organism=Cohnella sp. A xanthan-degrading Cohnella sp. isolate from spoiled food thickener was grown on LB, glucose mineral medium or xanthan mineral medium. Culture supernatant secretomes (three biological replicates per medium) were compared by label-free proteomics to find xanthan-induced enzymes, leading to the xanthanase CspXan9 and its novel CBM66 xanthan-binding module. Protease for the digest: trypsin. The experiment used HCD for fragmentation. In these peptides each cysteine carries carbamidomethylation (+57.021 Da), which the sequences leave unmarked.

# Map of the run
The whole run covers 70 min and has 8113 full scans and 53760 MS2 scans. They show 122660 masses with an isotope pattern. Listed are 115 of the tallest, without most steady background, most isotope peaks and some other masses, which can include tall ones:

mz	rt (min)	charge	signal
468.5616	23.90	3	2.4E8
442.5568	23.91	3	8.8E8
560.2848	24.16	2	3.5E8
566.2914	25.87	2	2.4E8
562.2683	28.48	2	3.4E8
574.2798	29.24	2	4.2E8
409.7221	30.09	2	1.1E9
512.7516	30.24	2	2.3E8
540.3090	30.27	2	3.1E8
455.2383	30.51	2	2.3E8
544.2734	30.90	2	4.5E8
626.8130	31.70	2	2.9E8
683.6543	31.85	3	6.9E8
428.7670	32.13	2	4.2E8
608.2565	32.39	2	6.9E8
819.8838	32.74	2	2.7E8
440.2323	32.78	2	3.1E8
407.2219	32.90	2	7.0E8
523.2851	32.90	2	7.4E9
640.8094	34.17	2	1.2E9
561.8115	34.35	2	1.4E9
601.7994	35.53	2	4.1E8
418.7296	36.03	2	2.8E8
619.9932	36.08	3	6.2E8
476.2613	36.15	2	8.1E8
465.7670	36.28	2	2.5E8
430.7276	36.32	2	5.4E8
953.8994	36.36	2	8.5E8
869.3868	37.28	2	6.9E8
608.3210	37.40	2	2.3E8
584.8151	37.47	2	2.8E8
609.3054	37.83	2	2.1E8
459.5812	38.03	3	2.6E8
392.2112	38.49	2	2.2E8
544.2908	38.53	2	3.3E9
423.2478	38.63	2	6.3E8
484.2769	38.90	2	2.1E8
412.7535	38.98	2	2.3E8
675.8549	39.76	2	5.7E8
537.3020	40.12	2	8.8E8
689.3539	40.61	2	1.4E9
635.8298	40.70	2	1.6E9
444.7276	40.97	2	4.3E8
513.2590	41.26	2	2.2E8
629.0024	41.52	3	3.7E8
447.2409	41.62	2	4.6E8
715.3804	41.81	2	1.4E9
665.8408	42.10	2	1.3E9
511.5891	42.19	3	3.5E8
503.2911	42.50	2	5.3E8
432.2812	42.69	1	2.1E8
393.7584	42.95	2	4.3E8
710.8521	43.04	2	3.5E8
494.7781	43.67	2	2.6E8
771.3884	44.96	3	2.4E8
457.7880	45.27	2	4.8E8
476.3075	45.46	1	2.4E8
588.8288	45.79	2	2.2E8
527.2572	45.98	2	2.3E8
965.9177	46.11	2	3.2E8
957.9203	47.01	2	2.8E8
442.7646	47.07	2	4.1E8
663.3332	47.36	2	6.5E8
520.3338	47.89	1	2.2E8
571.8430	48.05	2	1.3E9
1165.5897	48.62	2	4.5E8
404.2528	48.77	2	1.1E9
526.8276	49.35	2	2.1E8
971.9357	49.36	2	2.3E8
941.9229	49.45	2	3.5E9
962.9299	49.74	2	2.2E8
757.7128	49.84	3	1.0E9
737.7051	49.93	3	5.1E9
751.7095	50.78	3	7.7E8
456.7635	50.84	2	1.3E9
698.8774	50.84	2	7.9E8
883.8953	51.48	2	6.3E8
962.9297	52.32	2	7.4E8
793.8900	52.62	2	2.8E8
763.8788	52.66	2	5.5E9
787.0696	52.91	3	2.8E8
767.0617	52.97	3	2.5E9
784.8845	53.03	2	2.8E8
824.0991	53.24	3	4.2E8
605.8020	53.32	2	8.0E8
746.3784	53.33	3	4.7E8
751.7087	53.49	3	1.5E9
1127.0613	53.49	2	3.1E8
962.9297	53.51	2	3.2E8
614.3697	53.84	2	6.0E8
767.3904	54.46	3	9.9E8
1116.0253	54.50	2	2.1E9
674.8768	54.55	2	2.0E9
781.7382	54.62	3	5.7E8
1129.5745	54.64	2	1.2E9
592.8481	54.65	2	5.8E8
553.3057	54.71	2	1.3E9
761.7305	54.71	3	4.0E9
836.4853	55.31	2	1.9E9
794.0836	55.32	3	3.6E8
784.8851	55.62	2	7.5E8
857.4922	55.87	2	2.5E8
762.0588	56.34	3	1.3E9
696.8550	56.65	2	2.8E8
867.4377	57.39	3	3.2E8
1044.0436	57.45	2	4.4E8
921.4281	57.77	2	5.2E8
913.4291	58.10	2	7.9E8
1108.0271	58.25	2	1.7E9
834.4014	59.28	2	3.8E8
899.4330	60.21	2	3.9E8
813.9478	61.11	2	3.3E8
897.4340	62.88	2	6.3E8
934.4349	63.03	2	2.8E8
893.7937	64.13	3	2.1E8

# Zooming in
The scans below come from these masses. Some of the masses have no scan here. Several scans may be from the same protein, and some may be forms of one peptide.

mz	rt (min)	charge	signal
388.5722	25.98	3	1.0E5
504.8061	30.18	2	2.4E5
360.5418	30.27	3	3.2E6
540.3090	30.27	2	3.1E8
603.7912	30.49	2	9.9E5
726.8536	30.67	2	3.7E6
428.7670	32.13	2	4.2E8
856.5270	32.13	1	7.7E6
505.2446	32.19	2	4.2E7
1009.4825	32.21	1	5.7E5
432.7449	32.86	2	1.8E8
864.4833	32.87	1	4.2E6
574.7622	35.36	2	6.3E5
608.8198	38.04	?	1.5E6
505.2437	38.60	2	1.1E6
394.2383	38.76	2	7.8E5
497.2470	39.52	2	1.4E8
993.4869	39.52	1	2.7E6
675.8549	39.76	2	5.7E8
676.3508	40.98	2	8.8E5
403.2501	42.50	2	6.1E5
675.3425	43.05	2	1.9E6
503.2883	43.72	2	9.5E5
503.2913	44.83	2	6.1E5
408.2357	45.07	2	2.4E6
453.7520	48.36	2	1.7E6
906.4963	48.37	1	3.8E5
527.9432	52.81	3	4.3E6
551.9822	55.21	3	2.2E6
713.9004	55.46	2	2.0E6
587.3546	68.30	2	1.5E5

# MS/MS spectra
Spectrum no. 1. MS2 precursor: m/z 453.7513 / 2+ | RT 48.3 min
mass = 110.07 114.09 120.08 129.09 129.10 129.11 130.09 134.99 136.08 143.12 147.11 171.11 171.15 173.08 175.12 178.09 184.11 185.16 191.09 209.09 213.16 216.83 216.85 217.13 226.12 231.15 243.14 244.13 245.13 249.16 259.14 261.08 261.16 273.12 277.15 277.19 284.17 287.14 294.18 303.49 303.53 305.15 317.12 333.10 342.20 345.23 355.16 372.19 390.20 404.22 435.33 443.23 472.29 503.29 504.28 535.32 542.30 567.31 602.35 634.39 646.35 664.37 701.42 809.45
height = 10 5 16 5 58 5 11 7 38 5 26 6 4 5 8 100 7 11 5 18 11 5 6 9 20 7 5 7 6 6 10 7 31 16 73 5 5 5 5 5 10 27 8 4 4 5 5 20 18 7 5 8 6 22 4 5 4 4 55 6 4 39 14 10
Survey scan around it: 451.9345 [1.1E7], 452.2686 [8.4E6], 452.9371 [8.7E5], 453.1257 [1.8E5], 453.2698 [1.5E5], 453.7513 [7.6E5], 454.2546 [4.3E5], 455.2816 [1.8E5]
Annotation: 147.11 y1 | 261.16 y2 | 390.20 y3 | 503.29 y4 | 602.35 y5 | 701.42 y6 | 305.15 b2 | 404.22 b3 | 646.35 b5 | 129.10 y1-H2O | 130.09 y1-NH3 | 243.14 y2-H2O | 244.13 y2-NH3 | 372.19 y3-H2O | 287.14 b2-H2O | 178.09 a1 | 277.15 a2 | 185.16 int VI-CO | 213.16 int VI | 342.20 int VIE | 136.08 immonium Y
ID: [Acetyl]-YVVIENK
P(correct): 85%
Alternatives: something unlisted, probability 15%
Protein: S-layer homology domain-containing protein (KB449_35620, A0ABT6TTX3, Cohnella hashimotonis)

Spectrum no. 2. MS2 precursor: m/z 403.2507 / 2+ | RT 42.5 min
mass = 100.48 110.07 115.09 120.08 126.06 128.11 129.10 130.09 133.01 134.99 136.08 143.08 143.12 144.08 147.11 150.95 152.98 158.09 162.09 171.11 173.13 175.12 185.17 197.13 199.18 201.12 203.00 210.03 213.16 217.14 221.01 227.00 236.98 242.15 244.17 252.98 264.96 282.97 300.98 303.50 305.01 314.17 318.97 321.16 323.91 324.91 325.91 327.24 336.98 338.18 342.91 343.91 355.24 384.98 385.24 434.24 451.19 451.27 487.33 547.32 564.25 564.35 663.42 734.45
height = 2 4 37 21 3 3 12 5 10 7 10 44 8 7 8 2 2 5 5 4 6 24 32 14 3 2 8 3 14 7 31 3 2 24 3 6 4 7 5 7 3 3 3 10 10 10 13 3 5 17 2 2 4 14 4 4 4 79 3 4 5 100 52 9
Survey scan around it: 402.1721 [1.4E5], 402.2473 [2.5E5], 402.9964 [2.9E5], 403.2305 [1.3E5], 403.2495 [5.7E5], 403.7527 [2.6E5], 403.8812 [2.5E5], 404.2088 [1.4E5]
Annotation: 175.12 y1 | 338.18 y2 | 451.27 y3 | 564.35 y4 | 663.42 y5 | 734.45 y6 | 143.08 b2 | 242.15 b3 | 355.24 b4 | 158.09 y1-NH3 | 321.16 y2-NH3 | 434.24 y3-NH3 | 547.32 y4-NH3 | 115.09 a2 | 327.24 a4 | 143.12 int AV-CO | 171.11 int AV | 185.17 int VI-CO | 213.16 int VI | 136.08 immonium Y
ID: AAVIIYR
P(correct): 80%
Alternatives: AAVLLYR, probability 20%
Protein: S-layer homology domain-containing protein (KB449_35620, A0ABT6TTX3, Cohnella hashimotonis)

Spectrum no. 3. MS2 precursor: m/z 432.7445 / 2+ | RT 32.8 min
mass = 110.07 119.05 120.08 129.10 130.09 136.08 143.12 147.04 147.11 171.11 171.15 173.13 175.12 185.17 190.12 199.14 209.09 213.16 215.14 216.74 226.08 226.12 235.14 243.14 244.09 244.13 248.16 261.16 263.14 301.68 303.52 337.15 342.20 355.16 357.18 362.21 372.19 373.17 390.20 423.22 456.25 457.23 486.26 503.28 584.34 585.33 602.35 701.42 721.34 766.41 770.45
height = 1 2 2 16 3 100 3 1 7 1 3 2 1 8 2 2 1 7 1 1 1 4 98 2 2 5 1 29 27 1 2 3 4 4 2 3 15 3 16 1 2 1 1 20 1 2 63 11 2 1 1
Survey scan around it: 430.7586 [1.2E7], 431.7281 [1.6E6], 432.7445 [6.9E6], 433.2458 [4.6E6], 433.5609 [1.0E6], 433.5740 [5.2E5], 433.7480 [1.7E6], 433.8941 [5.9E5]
Compared with scan 1, this peptide measures about 42.01 Da lighter. Shared peaks include that scan's y1, y2, y3, y4, y5 and y6. Shifted by that mass: scan 1's b2 to 263.14, b3 to 362.21.
Annotation: 147.11 y1 | 261.16 y2 | 390.20 y3 | 503.28 y4 | 602.35 y5 | 301.68 y5++ | 701.42 y6 | 263.14 b2 | 362.21 b3 | 129.10 y1-H2O | 130.09 y1-NH3 | 244.13 y2-NH3 | 372.19 y3-H2O | 373.17 y3-NH3 | 486.26 y4-NH3 | 243.14 y4-H2O++ | 584.34 y5-H2O | 585.33 y5-NH3 | 235.14 a2 | 171.15 int VV-CO | 185.17 int VI-CO | 199.14 int VV | 213.16 int VI | 226.08 int EN-H2O | 244.09 int EN | 342.20 int VIE | 357.18 int IEN | 456.25 int VIEN | 136.08 immonium Y
ID: YVVIENK
P(correct): 99%
Protein: S-layer homology domain-containing protein (KB449_35620, A0ABT6TTX3, Cohnella hashimotonis)

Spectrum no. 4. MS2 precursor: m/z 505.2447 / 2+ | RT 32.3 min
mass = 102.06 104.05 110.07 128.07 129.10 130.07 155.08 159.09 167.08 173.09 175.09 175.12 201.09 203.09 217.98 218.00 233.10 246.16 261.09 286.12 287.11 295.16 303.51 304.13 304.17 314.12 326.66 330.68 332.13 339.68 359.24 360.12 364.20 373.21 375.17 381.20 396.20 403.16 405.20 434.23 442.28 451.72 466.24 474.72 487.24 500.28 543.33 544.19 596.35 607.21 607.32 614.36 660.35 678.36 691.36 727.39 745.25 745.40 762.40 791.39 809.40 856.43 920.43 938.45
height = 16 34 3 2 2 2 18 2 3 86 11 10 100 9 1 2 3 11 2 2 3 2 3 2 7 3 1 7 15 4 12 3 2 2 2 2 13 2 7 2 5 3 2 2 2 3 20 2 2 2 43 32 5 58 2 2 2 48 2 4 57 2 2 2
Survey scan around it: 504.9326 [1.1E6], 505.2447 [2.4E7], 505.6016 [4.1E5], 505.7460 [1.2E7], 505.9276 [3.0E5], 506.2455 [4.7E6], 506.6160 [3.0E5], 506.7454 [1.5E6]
Annotation: 175.12 y1 | 246.16 y2 | 359.24 y3 | 607.32 y5 | 304.17 y5++ | 678.36 y6 | 339.68 y6++ | 809.40 y7 | 405.20 y7++ | 938.45 y8 | 201.09 b2 | 332.13 b3 | 403.16 b4 | 442.28 y4-CH4SO | 543.33 y5-CH4SO | 295.16 y5-H2O++ | 614.36 y6-CH4SO | 660.35 y6-H2O | 330.68 y6-H2O++ | 745.40 y7-CH4SO | 791.39 y7-H2O | 373.21 y7-CH4SO++ | 396.20 y7-H2O++ | 920.43 y8-H2O | 314.12 b3-H2O | 173.09 a2 | 304.13 a3 | 375.17 a4 | 175.09 int MA-CO | 203.09 int MA | 233.10 int EM-CO | 261.09 int EM | 102.06 immonium E | 104.05 immonium M
ID: AEMATM[Oxidation]IAR
P(correct): 98%
Protein: S-layer homology domain-containing protein (KB449_35620, A0ABT6TTX3, Cohnella hashimotonis)

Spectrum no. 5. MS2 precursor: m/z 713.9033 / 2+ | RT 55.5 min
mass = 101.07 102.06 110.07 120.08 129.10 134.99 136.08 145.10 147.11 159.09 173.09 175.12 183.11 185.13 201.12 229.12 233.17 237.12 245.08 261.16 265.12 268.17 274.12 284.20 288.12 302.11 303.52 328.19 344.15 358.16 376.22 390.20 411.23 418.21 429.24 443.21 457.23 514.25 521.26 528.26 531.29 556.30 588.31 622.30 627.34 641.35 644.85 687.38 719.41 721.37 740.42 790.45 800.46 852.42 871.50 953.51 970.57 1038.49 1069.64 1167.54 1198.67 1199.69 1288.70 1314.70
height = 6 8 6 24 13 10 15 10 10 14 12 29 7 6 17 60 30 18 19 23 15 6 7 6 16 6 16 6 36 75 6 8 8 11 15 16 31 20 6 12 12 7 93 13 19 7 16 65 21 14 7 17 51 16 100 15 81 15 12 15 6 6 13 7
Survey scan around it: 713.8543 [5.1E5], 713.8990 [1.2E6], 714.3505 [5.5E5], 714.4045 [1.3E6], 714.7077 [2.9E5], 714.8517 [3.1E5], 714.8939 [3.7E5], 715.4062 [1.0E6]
Annotation: 175.12 y1 | 418.21 y3 | 531.29 y4 | 588.31 y5 | 687.38 y6 | 800.46 y7 | 871.50 y8 | 970.57 y9 | 1069.64 y10 | 1198.67 y11 | 229.12 b2 | 358.16 b3 | 457.23 b4 | 556.30 b5 | 627.34 b6 | 740.42 b7 | 201.12 a2 | 429.24 a4 | 185.13 int AL | 245.08 int DE | 284.20 int VAL | 328.19 int EVV | 344.15 int DEV | 443.21 int DEVV | 101.07 immonium Q | 102.06 immonium E
ID: IDEVVALVGLQDR
P(correct): 99%
Protein: ABC transporter ATP-binding protein (KB449_04345, A0ABT6TBI4, Cohnella hashimotonis)

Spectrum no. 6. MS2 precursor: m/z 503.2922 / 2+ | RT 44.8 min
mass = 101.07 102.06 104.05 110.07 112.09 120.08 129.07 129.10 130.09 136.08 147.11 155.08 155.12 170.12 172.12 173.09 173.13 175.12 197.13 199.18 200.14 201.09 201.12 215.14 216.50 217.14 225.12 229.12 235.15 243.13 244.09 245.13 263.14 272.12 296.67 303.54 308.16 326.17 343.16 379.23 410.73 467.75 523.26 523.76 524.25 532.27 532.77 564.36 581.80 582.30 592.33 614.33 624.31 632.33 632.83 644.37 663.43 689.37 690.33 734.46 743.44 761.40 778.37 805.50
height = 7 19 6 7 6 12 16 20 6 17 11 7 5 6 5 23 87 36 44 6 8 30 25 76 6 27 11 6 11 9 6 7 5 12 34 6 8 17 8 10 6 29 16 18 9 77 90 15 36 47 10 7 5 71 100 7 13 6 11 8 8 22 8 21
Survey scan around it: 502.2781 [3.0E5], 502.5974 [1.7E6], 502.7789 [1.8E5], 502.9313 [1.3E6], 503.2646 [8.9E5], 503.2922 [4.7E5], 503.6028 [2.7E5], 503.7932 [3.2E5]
Annotation: 175.12 y1 | 564.36 y4 | 663.43 y5 | 734.46 y6 | 805.50 y7 | 201.09 b2 | 272.12 b3 | 343.16 b4 | 173.09 a2 | 102.06 immonium E | 112.09 immonium R-NH3 | 136.08 immonium Y
ID: AEAAVIIYR
P(correct): 90%
Protein: S-layer homology domain-containing protein (KB449_35620, A0ABT6TTX3, Cohnella hashimotonis)

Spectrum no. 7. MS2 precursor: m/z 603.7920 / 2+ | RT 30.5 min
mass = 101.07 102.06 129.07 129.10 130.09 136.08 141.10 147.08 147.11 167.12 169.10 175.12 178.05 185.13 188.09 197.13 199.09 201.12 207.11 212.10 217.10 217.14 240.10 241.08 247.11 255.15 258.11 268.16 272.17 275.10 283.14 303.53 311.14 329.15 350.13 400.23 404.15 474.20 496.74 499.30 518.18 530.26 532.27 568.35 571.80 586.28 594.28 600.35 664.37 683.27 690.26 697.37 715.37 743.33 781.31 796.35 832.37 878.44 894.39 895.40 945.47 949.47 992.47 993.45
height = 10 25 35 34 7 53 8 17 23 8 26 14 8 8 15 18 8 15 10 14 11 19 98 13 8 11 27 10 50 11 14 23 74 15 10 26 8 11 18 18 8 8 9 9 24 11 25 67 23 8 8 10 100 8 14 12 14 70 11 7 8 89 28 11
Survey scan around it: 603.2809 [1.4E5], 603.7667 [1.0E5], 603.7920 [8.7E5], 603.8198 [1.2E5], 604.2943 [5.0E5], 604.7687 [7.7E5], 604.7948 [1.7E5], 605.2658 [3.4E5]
Annotation: 175.12 y1 | 272.17 y2 | 400.23 y3 | 499.30 y4 | 600.35 y5 | 715.37 y6 | 878.44 y7 | 949.47 y8 | 258.11 b2 | 329.15 b3 | 255.15 y2-NH3 | 697.37 y6-H2O | 530.26 y9-H2O++ | 240.10 b2-H2O | 241.08 b2-NH3 | 311.14 b3-H2O | 474.20 b4-H2O | 102.06 a1 | 201.12 int TV | 101.07 immonium Q | 136.08 immonium Y
ID: EQAYDTVQPR
P(correct): 99%
Protein: Adenylosuccinate lyase (purB, A0ABT6TMW2, Cohnella hashimotonis)

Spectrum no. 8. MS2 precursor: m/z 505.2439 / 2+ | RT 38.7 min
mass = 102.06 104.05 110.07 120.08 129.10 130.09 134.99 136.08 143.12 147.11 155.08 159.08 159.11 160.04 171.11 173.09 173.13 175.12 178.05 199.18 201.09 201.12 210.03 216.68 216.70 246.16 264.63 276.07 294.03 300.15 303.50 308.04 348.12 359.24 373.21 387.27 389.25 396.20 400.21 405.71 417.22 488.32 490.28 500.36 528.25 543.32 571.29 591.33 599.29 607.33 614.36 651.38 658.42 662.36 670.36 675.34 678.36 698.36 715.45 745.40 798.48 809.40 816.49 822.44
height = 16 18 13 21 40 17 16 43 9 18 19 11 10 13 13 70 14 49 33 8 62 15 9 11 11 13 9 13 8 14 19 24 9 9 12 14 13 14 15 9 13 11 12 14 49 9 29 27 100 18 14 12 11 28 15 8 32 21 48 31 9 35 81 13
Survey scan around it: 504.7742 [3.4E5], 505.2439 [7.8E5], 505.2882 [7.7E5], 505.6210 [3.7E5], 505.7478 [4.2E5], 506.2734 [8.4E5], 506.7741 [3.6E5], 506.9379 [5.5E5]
Same precursor as scan 4, but 6 min later. A modification may sit on another residue here, which would move the fragments between the two sites. Recurring here: that scan's b2, y1, y2, y3 and y7.
Annotation: 175.12 y1 | 246.16 y2 | 359.24 y3 | 490.28 y4 | 591.33 y5 | 662.36 y6 | 809.40 y7 | 201.09 b2 | 348.12 b3 | 745.40 y7-CH4SO | 396.20 y7-H2O++ | 173.09 a2 | 102.06 immonium E | 104.05 immonium M
ID: AEM[Oxidation]ATMIAR
P(correct): 98%
Protein: S-layer homology domain-containing protein (KB449_35620, A0ABT6TTX3, Cohnella hashimotonis)
Further peaks fit a co-eluting peptide: RADGQAVTGGTILVR (3+), giving 387.27 y3 | 500.36 y4 | 528.25 b5 | 599.29 b6 | 658.42 y6 | 698.36 b7 | 715.45 y7 | 816.49 y8

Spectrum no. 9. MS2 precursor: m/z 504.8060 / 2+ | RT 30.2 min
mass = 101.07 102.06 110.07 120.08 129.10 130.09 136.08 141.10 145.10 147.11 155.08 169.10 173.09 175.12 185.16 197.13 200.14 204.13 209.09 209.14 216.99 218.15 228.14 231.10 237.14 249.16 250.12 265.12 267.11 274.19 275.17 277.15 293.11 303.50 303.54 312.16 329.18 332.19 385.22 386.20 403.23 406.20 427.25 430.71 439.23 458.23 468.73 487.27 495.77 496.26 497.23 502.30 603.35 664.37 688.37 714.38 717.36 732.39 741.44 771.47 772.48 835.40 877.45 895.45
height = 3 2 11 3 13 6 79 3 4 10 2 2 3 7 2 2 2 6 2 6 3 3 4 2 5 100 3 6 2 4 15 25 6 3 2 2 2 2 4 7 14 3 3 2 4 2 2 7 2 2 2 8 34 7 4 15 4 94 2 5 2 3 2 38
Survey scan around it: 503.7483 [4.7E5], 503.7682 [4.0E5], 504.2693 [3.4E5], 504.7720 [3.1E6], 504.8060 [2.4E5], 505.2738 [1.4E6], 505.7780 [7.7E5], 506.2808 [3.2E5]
Annotation: 147.11 y1 | 204.13 y2 | 332.19 y3 | 771.47 y8 | 237.14 b2 | 129.10 y1-H2O | 130.09 y1-NH3 | 209.14 a2 | 101.07 immonium Q | 110.07 immonium H
ID: HVGAVLVQGK picked at isotope +1
P(correct): 35%
Alternatives: something unlisted, probability 65%
Protein: dCMP deaminase family protein (KB449_17120, A0ABT6TIP5, Cohnella hashimotonis), if the peptide is right

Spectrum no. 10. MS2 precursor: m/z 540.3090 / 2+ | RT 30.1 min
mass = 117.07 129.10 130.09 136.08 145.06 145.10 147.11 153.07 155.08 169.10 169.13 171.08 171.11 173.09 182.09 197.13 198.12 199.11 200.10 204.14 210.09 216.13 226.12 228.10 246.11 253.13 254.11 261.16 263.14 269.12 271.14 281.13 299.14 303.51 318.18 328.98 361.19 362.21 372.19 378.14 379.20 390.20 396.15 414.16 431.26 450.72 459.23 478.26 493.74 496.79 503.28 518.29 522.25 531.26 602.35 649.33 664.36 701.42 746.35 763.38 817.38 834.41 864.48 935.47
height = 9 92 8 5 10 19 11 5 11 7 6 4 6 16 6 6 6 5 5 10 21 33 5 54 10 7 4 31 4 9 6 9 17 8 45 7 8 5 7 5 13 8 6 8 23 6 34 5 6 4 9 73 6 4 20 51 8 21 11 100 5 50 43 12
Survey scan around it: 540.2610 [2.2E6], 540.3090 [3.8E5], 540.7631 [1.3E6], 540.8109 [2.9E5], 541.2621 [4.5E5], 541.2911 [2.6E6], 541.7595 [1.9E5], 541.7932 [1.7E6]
Against scan 3, this peptide measures about 215.13 Da heavier. Recurring here: that scan's y1, y2, y3, y4, y5 and y6. Moved by the same mass: scan 3's b2 to 478.26 (b4 here).
Annotation: 147.11 y1 | 261.16 y2 | 390.20 y3 | 503.28 y4 | 602.35 y5 | 701.42 y6 | 864.48 y7 | 496.79 y8++ | 216.13 b2 | 379.20 b3 | 478.26 b4 | 129.10 y1-H2O | 130.09 y1-NH3 | 372.19 y3-H2O | 198.12 b2-H2O | 199.11 b2-NH3 | 361.19 b3-H2O | 362.21 int YVV | 136.08 immonium Y
ID: SKYVVIENK
P(correct): 99%
Protein: S-layer homology domain-containing protein (KB449_35620, A0ABT6TTX3, Cohnella hashimotonis)

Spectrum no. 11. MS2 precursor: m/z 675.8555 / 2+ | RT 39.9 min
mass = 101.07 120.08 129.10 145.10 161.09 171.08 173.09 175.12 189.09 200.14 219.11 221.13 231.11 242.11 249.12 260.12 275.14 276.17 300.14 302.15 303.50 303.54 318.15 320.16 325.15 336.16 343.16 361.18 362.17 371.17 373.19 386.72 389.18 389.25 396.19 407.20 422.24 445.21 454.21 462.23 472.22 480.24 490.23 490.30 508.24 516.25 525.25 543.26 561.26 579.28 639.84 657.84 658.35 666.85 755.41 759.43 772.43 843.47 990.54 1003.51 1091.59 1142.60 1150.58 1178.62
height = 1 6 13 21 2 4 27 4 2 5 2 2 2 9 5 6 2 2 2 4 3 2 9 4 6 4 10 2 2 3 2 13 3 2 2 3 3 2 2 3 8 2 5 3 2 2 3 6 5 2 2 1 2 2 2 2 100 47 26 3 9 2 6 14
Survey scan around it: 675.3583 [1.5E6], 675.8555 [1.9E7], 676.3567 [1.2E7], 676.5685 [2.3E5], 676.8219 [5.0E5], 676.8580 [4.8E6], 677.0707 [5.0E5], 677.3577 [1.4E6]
Annotation: 175.12 y1 | 276.17 y2 | 389.25 y3 | 490.30 y4 | 772.43 y7 | 386.72 y7++ | 843.47 y8 | 422.24 y8++ | 990.54 y9 | 1091.59 y10 | 1178.62 y11 | 173.09 b2 | 260.12 b3 | 361.18 b4 | 508.24 b5 | 579.28 b6 | 242.11 b3-H2O | 343.16 b4-H2O | 490.23 b5-H2O | 145.10 a2 | 480.24 a5 | 666.85 p-H2O++ | 161.09 int ST-CO | 171.08 int ST-H2O | 189.09 int ST | 219.11 int FA | 221.13 int TF-CO | 231.11 int TF-H2O | 249.12 int TF | 302.15 int TFA-H2O | 318.15 int STF-H2O | 320.16 int TFA | 336.16 int STF | 407.20 int ASTF | 120.08 immonium F
ID: TASTFAPNATITR
P(correct): 99%
Protein: S-layer homology domain-containing protein (KB449_35620, A0ABT6TTX3, Cohnella hashimotonis)

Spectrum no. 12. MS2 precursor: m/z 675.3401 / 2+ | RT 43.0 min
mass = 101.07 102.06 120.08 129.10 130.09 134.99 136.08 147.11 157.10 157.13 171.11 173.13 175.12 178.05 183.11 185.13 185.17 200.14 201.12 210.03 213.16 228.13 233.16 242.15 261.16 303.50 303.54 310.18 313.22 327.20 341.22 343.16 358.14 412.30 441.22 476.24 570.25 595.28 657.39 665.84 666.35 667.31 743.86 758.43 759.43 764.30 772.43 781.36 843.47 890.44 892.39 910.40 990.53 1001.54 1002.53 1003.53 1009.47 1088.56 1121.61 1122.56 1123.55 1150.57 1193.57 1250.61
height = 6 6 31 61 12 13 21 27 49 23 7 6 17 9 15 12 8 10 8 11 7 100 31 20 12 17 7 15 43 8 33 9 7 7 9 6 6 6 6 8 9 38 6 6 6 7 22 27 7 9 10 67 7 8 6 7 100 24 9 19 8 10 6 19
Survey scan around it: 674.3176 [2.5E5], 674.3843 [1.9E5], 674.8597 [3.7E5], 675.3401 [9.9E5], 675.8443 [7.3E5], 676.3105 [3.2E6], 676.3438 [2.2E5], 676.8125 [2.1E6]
Annotation: 147.11 y1 | 310.18 y2 | 441.22 y3 | 570.25 y4 | 667.31 y5 | 781.36 y6 | 910.40 y7 | 1009.47 y8 | 1250.61 y11 | 157.10 b2 | 228.13 b3 | 341.22 b4 | 130.09 y1-NH3 | 892.39 y7-H2O | 666.35 b7-NH3 | 129.10 a2 | 200.14 a3 | 313.22 a4 | 157.13 int AI-CO | 185.13 int AI | 185.17 int IV-CO | 213.16 int IV | 242.15 int GAI | 343.16 int VEN | 358.14 int PEM | 102.06 immonium E | 136.08 immonium Y
ID: VGAIVENPEMYK
P(correct): 99%
Protein: ABC transporter ATP-binding protein (KB449_04345, A0ABT6TBI4, Cohnella hashimotonis)

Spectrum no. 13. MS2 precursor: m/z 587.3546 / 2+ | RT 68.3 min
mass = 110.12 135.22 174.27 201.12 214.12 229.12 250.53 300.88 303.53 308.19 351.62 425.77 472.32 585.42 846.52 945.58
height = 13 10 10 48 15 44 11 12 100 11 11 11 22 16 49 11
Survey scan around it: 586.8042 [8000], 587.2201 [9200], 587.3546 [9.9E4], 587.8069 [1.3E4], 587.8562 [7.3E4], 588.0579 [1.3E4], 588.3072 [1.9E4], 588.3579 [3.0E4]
Annotation: 472.32 y4 | 846.52 y7 | 945.58 y8 | 229.12 b2 | 201.12 a2 | 214.12 int VN
ID: DLVNFIAILR
P(correct): 90%
Protein: Adenylosuccinate lyase (purB, A0ABT6TMW2, Cohnella hashimotonis)

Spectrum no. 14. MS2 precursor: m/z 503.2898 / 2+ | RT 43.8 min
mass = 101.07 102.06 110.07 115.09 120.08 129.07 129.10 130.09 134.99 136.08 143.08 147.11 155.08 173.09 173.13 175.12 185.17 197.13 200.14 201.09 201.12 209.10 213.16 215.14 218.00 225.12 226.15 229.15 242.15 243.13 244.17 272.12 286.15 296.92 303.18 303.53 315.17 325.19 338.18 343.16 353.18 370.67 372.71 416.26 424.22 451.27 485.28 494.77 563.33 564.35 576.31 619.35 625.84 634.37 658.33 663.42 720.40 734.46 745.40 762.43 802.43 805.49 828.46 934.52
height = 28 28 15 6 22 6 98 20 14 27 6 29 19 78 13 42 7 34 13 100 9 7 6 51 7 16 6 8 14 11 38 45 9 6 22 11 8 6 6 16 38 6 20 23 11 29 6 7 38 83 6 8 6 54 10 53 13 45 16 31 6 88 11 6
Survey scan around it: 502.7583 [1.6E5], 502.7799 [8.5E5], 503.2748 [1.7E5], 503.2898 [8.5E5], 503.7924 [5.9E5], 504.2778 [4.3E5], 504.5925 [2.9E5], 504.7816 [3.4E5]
Same precursor as scan 6. Shared peaks include scan 6's b2, b3, b4, y1, y4, y5, y6 and y7.
Annotation: 175.12 y1 | 338.18 y2 | 451.27 y3 | 564.35 y4 | 663.42 y5 | 734.46 y6 | 805.49 y7 | 201.09 b2 | 272.12 b3 | 343.16 b4 | 424.22 b5-H2O | 173.09 a2 | 315.17 a4 | 115.09 int AA-CO | 143.08 int AA | 185.17 int VI-CO | 213.16 int VI | 242.15 int AAV | 102.06 immonium E | 136.08 immonium Y
ID: AEAAVIIYR
P(correct): 98%
Protein: S-layer homology domain-containing protein (KB449_35620, A0ABT6TTX3, Cohnella hashimotonis)
Further peaks fit a co-eluting peptide: ELQAFIQR (2+), giving 243.13 b2 | 303.18 y2 | 416.26 y3 | 563.33 y4 | 634.37 y5 | 762.43 y6

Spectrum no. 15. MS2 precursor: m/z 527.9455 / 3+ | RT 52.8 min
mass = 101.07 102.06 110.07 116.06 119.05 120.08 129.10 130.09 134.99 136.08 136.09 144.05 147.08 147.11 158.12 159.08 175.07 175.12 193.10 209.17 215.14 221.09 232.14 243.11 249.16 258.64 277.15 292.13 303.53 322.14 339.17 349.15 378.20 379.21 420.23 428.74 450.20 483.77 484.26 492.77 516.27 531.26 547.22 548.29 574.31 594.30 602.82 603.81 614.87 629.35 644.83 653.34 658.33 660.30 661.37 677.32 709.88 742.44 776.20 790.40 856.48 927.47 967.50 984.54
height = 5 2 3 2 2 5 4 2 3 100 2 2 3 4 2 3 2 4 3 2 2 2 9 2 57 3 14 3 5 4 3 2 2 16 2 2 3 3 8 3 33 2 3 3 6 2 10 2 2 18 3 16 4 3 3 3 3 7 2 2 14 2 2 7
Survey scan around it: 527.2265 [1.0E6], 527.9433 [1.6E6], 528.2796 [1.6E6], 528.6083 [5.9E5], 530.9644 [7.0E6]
Annotation: 175.12 y1 | 232.14 y2 | 379.21 y3 | 516.27 y4 | 258.64 y4++ | 629.35 y5 | 742.44 y6 | 856.48 y7 | 428.74 y7++ | 984.54 y8 | 492.77 y8++ | 574.31 y9++ | 602.82 y10++ | 653.34 y11++ | 709.88 y12++ | 277.15 b2 | 378.20 b3 | 420.23 y7-NH3++ | 967.50 y8-NH3 | 484.26 y8-NH3++ | 594.30 y10-NH3++ | 644.83 y11-NH3++ | 249.16 a2 | 159.08 int TG | 193.10 int GY-CO | 215.14 int LT | 221.09 int GY | 243.11 int QN | 292.13 int YQ | 322.14 int TGY | 349.15 int GYQ | 450.20 int TGYQ | 101.07 immonium Q | 110.07 immonium H | 120.08 immonium F | 136.08 immonium Y
ID: YLTGYQNLIHFGR
P(correct): 99%
Protein: ABC transporter ATP-binding protein (KB449_04345, A0ABT6TBI4, Cohnella hashimotonis)

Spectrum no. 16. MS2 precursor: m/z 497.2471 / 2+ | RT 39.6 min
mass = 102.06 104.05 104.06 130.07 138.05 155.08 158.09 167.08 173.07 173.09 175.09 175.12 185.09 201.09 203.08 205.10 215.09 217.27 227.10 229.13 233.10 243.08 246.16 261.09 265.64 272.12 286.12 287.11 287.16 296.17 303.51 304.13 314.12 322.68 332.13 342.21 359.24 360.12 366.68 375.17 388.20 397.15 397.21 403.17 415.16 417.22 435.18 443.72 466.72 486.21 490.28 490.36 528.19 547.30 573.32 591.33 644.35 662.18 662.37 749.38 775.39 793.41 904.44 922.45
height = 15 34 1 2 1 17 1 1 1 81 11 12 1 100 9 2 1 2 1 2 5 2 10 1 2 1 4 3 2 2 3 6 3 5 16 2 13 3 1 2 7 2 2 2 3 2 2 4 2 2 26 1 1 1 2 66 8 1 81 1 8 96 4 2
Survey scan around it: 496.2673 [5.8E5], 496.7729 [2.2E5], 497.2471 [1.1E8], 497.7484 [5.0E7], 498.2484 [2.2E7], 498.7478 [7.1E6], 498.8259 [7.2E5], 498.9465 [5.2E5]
Relative to scan 8, this peptide measures about 15.99 Da lighter. Recurring here: that scan's b2, y1, y2, y3, y4, y5 and y6. Moved by the same mass: scan 8's b3 to 332.13, y7 to 793.41.
Annotation: 175.12 y1 | 246.16 y2 | 359.24 y3 | 490.28 y4 | 591.33 y5 | 296.17 y5++ | 662.37 y6 | 793.41 y7 | 397.21 y7++ | 922.45 y8 | 201.09 b2 | 332.13 b3 | 403.17 b4 | 158.09 y1-NH3 | 229.13 y2-NH3 | 342.21 y3-NH3 | 573.32 y5-H2O | 287.16 y5-H2O++ | 644.35 y6-H2O | 322.68 y6-H2O++ | 775.39 y7-H2O | 388.20 y7-H2O++ | 904.44 y8-H2O | 314.12 b3-H2O | 486.21 b5-H2O | 173.09 a2 | 304.13 a3 | 375.17 a4 | 175.09 int MA-CO | 203.08 int MA | 205.10 int TM-CO | 215.09 int TM-H2O | 233.10 int TM | 243.08 int EM-H2O | 261.09 int EM | 417.22 int ATMI | 435.18 int MATM | 102.06 immonium E | 104.05 immonium M
ID: AEMATMIAR
P(correct): 98%
Protein: S-layer homology domain-containing protein (KB449_35620, A0ABT6TTX3, Cohnella hashimotonis)

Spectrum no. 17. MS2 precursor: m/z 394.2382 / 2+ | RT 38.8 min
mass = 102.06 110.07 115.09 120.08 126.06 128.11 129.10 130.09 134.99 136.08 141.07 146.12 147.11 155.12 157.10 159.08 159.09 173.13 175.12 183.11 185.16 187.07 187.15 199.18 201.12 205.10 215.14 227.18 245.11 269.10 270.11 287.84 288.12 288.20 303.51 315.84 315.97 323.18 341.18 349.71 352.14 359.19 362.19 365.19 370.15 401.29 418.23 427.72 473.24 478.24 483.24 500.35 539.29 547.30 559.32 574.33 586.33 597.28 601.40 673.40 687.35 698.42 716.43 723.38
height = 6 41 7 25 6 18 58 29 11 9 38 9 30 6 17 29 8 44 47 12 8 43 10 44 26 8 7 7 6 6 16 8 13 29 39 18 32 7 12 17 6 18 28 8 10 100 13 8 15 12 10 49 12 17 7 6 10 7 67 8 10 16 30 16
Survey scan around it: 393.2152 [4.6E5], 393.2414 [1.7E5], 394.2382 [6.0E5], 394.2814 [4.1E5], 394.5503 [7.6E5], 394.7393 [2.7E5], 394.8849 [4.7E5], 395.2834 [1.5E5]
Annotation: 175.12 y1 | 288.20 y2 | 401.29 y3 | 500.35 y4 | 601.40 y5 | 716.43 y6 | 187.07 b2 | 288.12 b3 | 698.42 y6-H2O | 349.71 y6-H2O++ | 270.11 b3-H2O | 159.08 a2
ID: ADTVLLR
P(correct): 95%
Protein: Adenylosuccinate lyase (purB, A0ABT6TMW2, Cohnella hashimotonis)

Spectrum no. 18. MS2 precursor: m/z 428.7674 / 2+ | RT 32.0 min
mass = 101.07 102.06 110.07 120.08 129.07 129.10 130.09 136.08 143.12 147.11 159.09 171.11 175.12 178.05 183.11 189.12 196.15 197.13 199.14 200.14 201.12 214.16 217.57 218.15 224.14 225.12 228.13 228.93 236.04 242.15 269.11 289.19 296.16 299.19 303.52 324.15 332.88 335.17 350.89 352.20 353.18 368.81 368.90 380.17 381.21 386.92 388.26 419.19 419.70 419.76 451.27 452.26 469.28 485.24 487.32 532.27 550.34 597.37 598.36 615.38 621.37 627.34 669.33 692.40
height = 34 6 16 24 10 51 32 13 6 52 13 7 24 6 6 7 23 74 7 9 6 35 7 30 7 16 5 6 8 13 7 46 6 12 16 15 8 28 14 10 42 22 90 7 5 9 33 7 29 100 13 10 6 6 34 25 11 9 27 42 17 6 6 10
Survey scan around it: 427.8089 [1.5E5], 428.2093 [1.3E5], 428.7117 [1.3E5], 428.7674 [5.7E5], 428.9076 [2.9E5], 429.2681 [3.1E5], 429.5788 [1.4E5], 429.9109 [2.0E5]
Annotation: 147.11 y1 | 218.15 y2 | 289.19 y3 | 388.26 y4 | 487.32 y5 | 615.38 y6 | 242.15 b2 | 469.28 b4 | 129.10 y1-H2O | 130.09 y1-NH3 | 200.14 y2-H2O | 201.12 y2-NH3 | 598.36 y6-NH3 | 224.14 b2-H2O | 225.12 b2-NH3 | 352.20 b3-H2O | 353.18 b3-NH3 | 451.27 b4-H2O | 452.26 b4-NH3 | 550.34 b5-H2O | 621.37 b6-H2O | 101.07 a1 | 214.16 a2 | 419.76 p-H2O++ | 143.12 int VA-CO | 171.11 int VA | 199.14 int VV | 228.13 int QV
ID: QIQVVAAK
P(correct): 99%
Protein: S-layer homology domain-containing protein (KB449_35620, A0ABT6TTX3, Cohnella hashimotonis)

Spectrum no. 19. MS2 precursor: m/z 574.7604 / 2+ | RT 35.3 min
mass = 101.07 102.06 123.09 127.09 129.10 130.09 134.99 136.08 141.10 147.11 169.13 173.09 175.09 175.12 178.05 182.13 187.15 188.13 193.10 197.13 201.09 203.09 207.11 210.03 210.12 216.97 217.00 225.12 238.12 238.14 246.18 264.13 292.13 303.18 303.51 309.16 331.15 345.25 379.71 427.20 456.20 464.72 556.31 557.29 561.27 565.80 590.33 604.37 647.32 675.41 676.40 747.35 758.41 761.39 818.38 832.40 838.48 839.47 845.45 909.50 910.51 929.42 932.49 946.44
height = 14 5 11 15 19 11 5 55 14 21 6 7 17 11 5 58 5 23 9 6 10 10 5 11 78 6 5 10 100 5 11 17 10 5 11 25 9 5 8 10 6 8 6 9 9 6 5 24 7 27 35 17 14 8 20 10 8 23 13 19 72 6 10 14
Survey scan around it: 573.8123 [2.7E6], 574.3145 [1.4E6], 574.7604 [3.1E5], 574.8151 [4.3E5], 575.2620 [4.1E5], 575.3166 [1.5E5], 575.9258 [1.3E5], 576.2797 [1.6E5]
Annotation: 175.12 y1 | 303.18 y2 | 561.27 y4 | 747.35 y5 | 818.38 y6 | 946.44 y7 | 203.09 b2 | 331.15 b3 | 929.42 y7-NH3 | 464.72 y7-H2O++ | 175.09 a2 | 101.07 immonium Q | 102.06 immonium E
ID: AMQAWEEQR
P(correct): 90%
Protein: Adenylosuccinate lyase (purB, A0ABT6TMW2, Cohnella hashimotonis)

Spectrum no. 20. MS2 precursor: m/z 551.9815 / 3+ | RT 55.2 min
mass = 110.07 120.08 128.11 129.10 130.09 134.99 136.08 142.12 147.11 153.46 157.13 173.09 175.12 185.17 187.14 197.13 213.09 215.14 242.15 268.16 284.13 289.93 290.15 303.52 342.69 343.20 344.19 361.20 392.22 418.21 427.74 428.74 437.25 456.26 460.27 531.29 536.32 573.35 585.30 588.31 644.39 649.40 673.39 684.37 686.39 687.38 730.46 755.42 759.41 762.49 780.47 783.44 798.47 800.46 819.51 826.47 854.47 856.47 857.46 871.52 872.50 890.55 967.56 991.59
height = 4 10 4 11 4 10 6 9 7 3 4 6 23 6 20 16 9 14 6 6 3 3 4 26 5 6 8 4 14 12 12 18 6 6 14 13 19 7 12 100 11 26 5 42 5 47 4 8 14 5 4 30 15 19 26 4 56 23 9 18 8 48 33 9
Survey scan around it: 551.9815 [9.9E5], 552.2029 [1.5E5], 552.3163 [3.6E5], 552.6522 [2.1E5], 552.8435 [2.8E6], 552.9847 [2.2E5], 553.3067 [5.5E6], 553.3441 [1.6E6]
Compared with scan 5, the neutral mass is about 227.13 Da heavier. Recurring here: that scan's y1, y3, y4, y5, y6 and y7. Moved by the same mass: that scan's b2 to 456.26 (b4 here), b3 to 585.30 (b5 here), b4 to 684.37 (b6 here), b5 to 783.44 (b7 here), b6 to 854.47 (b8 here).
Annotation: 175.12 y1 | 290.15 y2 | 418.21 y3 | 531.29 y4 | 588.31 y5 | 687.38 y6 | 344.19 y6++ | 800.46 y7 | 456.26 b4 | 585.30 b5 | 684.37 b6 | 342.69 b6++ | 783.44 b7 | 392.22 b7++ | 854.47 b8 | 427.74 b8++ | 967.56 b9 | 242.15 int LQ
ID: ARIDEVVALVGLQDR
P(correct): 99%
Protein: ABC transporter ATP-binding protein (KB449_04345, A0ABT6TBI4, Cohnella hashimotonis)

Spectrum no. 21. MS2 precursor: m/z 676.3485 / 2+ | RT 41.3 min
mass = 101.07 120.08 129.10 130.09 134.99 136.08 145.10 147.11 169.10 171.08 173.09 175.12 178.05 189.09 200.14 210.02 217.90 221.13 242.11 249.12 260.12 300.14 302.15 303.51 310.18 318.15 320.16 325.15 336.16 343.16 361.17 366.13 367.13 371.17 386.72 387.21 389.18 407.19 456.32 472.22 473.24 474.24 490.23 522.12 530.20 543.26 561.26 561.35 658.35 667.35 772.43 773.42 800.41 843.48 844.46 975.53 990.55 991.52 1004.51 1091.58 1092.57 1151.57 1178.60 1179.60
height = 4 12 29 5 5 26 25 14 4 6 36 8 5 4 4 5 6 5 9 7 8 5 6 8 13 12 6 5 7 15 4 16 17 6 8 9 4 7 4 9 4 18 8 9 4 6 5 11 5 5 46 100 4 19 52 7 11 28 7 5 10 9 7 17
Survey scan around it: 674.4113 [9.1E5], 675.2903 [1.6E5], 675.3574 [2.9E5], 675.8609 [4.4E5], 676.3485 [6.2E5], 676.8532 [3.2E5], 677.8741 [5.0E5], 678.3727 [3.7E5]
Relative to scan 11, the neutral mass is about 0.99 Da heavier. Shared peaks include that scan's b2, b3, b4 and y1. Shifted by that mass, divided by the ion's charge: that scan's y7 to 773.42, y7++ to 387.21, y8 to 844.46, y9 to 991.52, y10 to 1092.57.
Annotation: 175.12 y1 | 773.42 y7 | 387.21 y7++ | 844.46 y8 | 991.52 y9 | 1092.57 y10 | 1179.60 y11 | 173.09 b2 | 260.12 b3 | 361.17 b4 | 658.35 y6-H2O | 242.11 b3-H2O | 343.16 b4-H2O | 490.23 b5-H2O | 145.10 a2 | 667.35 p-H2O++ | 169.10 int AP | 171.08 int ST-H2O | 189.09 int ST | 221.13 int TF-CO | 249.12 int TF | 302.15 int TFA-H2O | 318.15 int STF-H2O | 320.16 int TFA | 336.16 int STF | 407.19 int ASTF | 120.08 immonium F
ID: TASTFAPN[Deamidated]ATITR
P(correct): 85%
Alternatives: something unlisted, probability 15%
Protein: S-layer homology domain-containing protein (KB449_35620, A0ABT6TTX3, Cohnella hashimotonis)

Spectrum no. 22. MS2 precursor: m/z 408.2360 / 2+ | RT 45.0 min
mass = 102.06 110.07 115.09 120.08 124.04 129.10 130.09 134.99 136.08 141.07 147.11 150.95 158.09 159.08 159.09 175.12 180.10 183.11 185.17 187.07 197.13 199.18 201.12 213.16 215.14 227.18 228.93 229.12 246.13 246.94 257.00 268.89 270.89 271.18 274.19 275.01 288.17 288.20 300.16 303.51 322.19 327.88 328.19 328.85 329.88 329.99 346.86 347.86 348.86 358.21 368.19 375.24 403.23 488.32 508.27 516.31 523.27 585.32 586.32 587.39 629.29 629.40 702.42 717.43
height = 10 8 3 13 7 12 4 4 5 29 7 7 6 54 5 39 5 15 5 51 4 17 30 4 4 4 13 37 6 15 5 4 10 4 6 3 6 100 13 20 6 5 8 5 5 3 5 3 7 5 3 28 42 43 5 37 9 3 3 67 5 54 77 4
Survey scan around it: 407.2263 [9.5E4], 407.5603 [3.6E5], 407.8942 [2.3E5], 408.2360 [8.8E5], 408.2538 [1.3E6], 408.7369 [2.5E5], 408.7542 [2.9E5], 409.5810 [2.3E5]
Annotation: 175.12 y1 | 288.20 y2 | 403.23 y3 | 516.31 y4 | 629.40 y5 | 187.07 b2 | 300.16 b3 | 158.09 y1-NH3 | 271.18 y2-NH3 | 159.08 a2 | 102.06 immonium E
ID: GELIDIR
P(correct): 85%
Alternatives: something unlisted, probability 15%
Protein: ABC transporter ATP-binding protein (KB449_04345, A0ABT6TBI4, Cohnella hashimotonis)

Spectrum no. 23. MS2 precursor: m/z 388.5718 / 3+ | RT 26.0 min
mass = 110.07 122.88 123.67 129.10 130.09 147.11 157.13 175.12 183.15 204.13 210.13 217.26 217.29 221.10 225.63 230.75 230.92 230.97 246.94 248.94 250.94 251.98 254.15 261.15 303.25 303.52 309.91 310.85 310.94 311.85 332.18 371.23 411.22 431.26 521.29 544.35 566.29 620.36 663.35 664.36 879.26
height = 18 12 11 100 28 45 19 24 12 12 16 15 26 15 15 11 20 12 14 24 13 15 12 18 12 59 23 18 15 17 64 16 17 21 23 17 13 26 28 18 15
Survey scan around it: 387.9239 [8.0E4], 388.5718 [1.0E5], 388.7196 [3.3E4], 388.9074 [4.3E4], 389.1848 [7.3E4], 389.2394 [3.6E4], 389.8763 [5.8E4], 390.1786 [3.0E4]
Annotation: 147.11 y1 | 204.13 y2 | 431.26 y4 | 544.35 y5 | 225.63 b4++ | 521.29 b5 | 261.15 b5++ | 620.36 b6 | 129.10 y1-H2O | 130.09 y1-NH3 | 110.07 immonium H
ID: RHVGAVLVQGK
P(correct): 99%
Protein: dCMP deaminase family protein (KB449_17120, A0ABT6TIP5, Cohnella hashimotonis)

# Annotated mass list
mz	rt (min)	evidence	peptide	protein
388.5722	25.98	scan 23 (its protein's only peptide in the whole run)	RHVGAVLVQGK	dCMP deaminase family protein (A0ABT6TIP5) (rests on one peptide)
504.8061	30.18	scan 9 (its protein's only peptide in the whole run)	HVGAVLVQGK picked at isotope +1 (only a guess)	dCMP deaminase family protein (A0ABT6TIP5), if the peptide is right (rests on one peptide)
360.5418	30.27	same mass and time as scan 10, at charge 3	SKYVVIENK	S-layer homology domain-containing protein (A0ABT6TTX3)
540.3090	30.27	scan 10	SKYVVIENK	S-layer homology domain-containing protein (A0ABT6TTX3)
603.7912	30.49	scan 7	EQAYDTVQPR	purB
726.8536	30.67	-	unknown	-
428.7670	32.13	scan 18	QIQVVAAK	S-layer homology domain-containing protein (A0ABT6TTX3)
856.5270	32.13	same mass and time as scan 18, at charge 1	QIQVVAAK	S-layer homology domain-containing protein (A0ABT6TTX3)
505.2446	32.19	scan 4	AEMATM[Oxidation]IAR	S-layer homology domain-containing protein (A0ABT6TTX3)
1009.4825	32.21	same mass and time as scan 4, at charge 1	AEMATM[Oxidation]IAR	S-layer homology domain-containing protein (A0ABT6TTX3)
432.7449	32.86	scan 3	YVVIENK	S-layer homology domain-containing protein (A0ABT6TTX3)
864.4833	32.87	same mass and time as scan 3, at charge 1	YVVIENK	S-layer homology domain-containing protein (A0ABT6TTX3)
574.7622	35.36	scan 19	AMQAWEEQR	purB
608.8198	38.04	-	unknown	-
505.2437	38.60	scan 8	AEM[Oxidation]ATMIAR	S-layer homology domain-containing protein (A0ABT6TTX3)
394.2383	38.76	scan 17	ADTVLLR	purB
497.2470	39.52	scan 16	AEMATMIAR	S-layer homology domain-containing protein (A0ABT6TTX3)
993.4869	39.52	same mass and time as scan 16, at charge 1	AEMATMIAR	S-layer homology domain-containing protein (A0ABT6TTX3)
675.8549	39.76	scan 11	TASTFAPNATITR	S-layer homology domain-containing protein (A0ABT6TTX3)
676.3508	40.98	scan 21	TASTFAPN[Deamidated]ATITR	S-layer homology domain-containing protein (A0ABT6TTX3)
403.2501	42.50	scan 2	AAVIIYR (I or L uncertain)	S-layer homology domain-containing protein (A0ABT6TTX3)
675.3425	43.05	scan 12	VGAIVENPEMYK	ABC transporter ATP-binding protein (A0ABT6TBI4)
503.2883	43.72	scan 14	AEAAVIIYR	S-layer homology domain-containing protein (A0ABT6TTX3)
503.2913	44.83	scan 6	AEAAVIIYR	S-layer homology domain-containing protein (A0ABT6TTX3)
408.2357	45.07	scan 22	GELIDIR	ABC transporter ATP-binding protein (A0ABT6TBI4)
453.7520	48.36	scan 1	[Acetyl]-YVVIENK	S-layer homology domain-containing protein (A0ABT6TTX3)
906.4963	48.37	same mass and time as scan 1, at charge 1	[Acetyl]-YVVIENK	S-layer homology domain-containing protein (A0ABT6TTX3)
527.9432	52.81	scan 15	YLTGYQNLIHFGR	ABC transporter ATP-binding protein (A0ABT6TBI4)
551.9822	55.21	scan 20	ARIDEVVALVGLQDR	ABC transporter ATP-binding protein (A0ABT6TBI4)
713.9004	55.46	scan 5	IDEVVALVGLQDR	ABC transporter ATP-binding protein (A0ABT6TBI4)
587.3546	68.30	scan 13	DLVNFIAILR	purB

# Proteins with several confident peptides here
- Scans 1, 2, 3, 4, 6, 8, 10, 11, 14, 16, 18 and 21: 7 peptides of S-layer homology domain-containing protein (KB449_35620, A0ABT6TTX3, Cohnella hashimotonis). These scans cover residues 533-541, 557-564, 632-653 and 713-721 of its 729 residues.
- Scans 5, 12, 15, 20 and 22: 5 peptides of ABC transporter ATP-binding protein (KB449_04345, A0ABT6TBI4, Cohnella hashimotonis). These scans cover residues 81-105, 113-127 and 211-217 of its 307 residues.
- Scans 7, 13, 17 and 19: 4 peptides of Adenylosuccinate lyase (purB, A0ABT6TMW2, Cohnella hashimotonis). These scans cover residues 43-49, 116-125 and 369-387 of its 431 residues.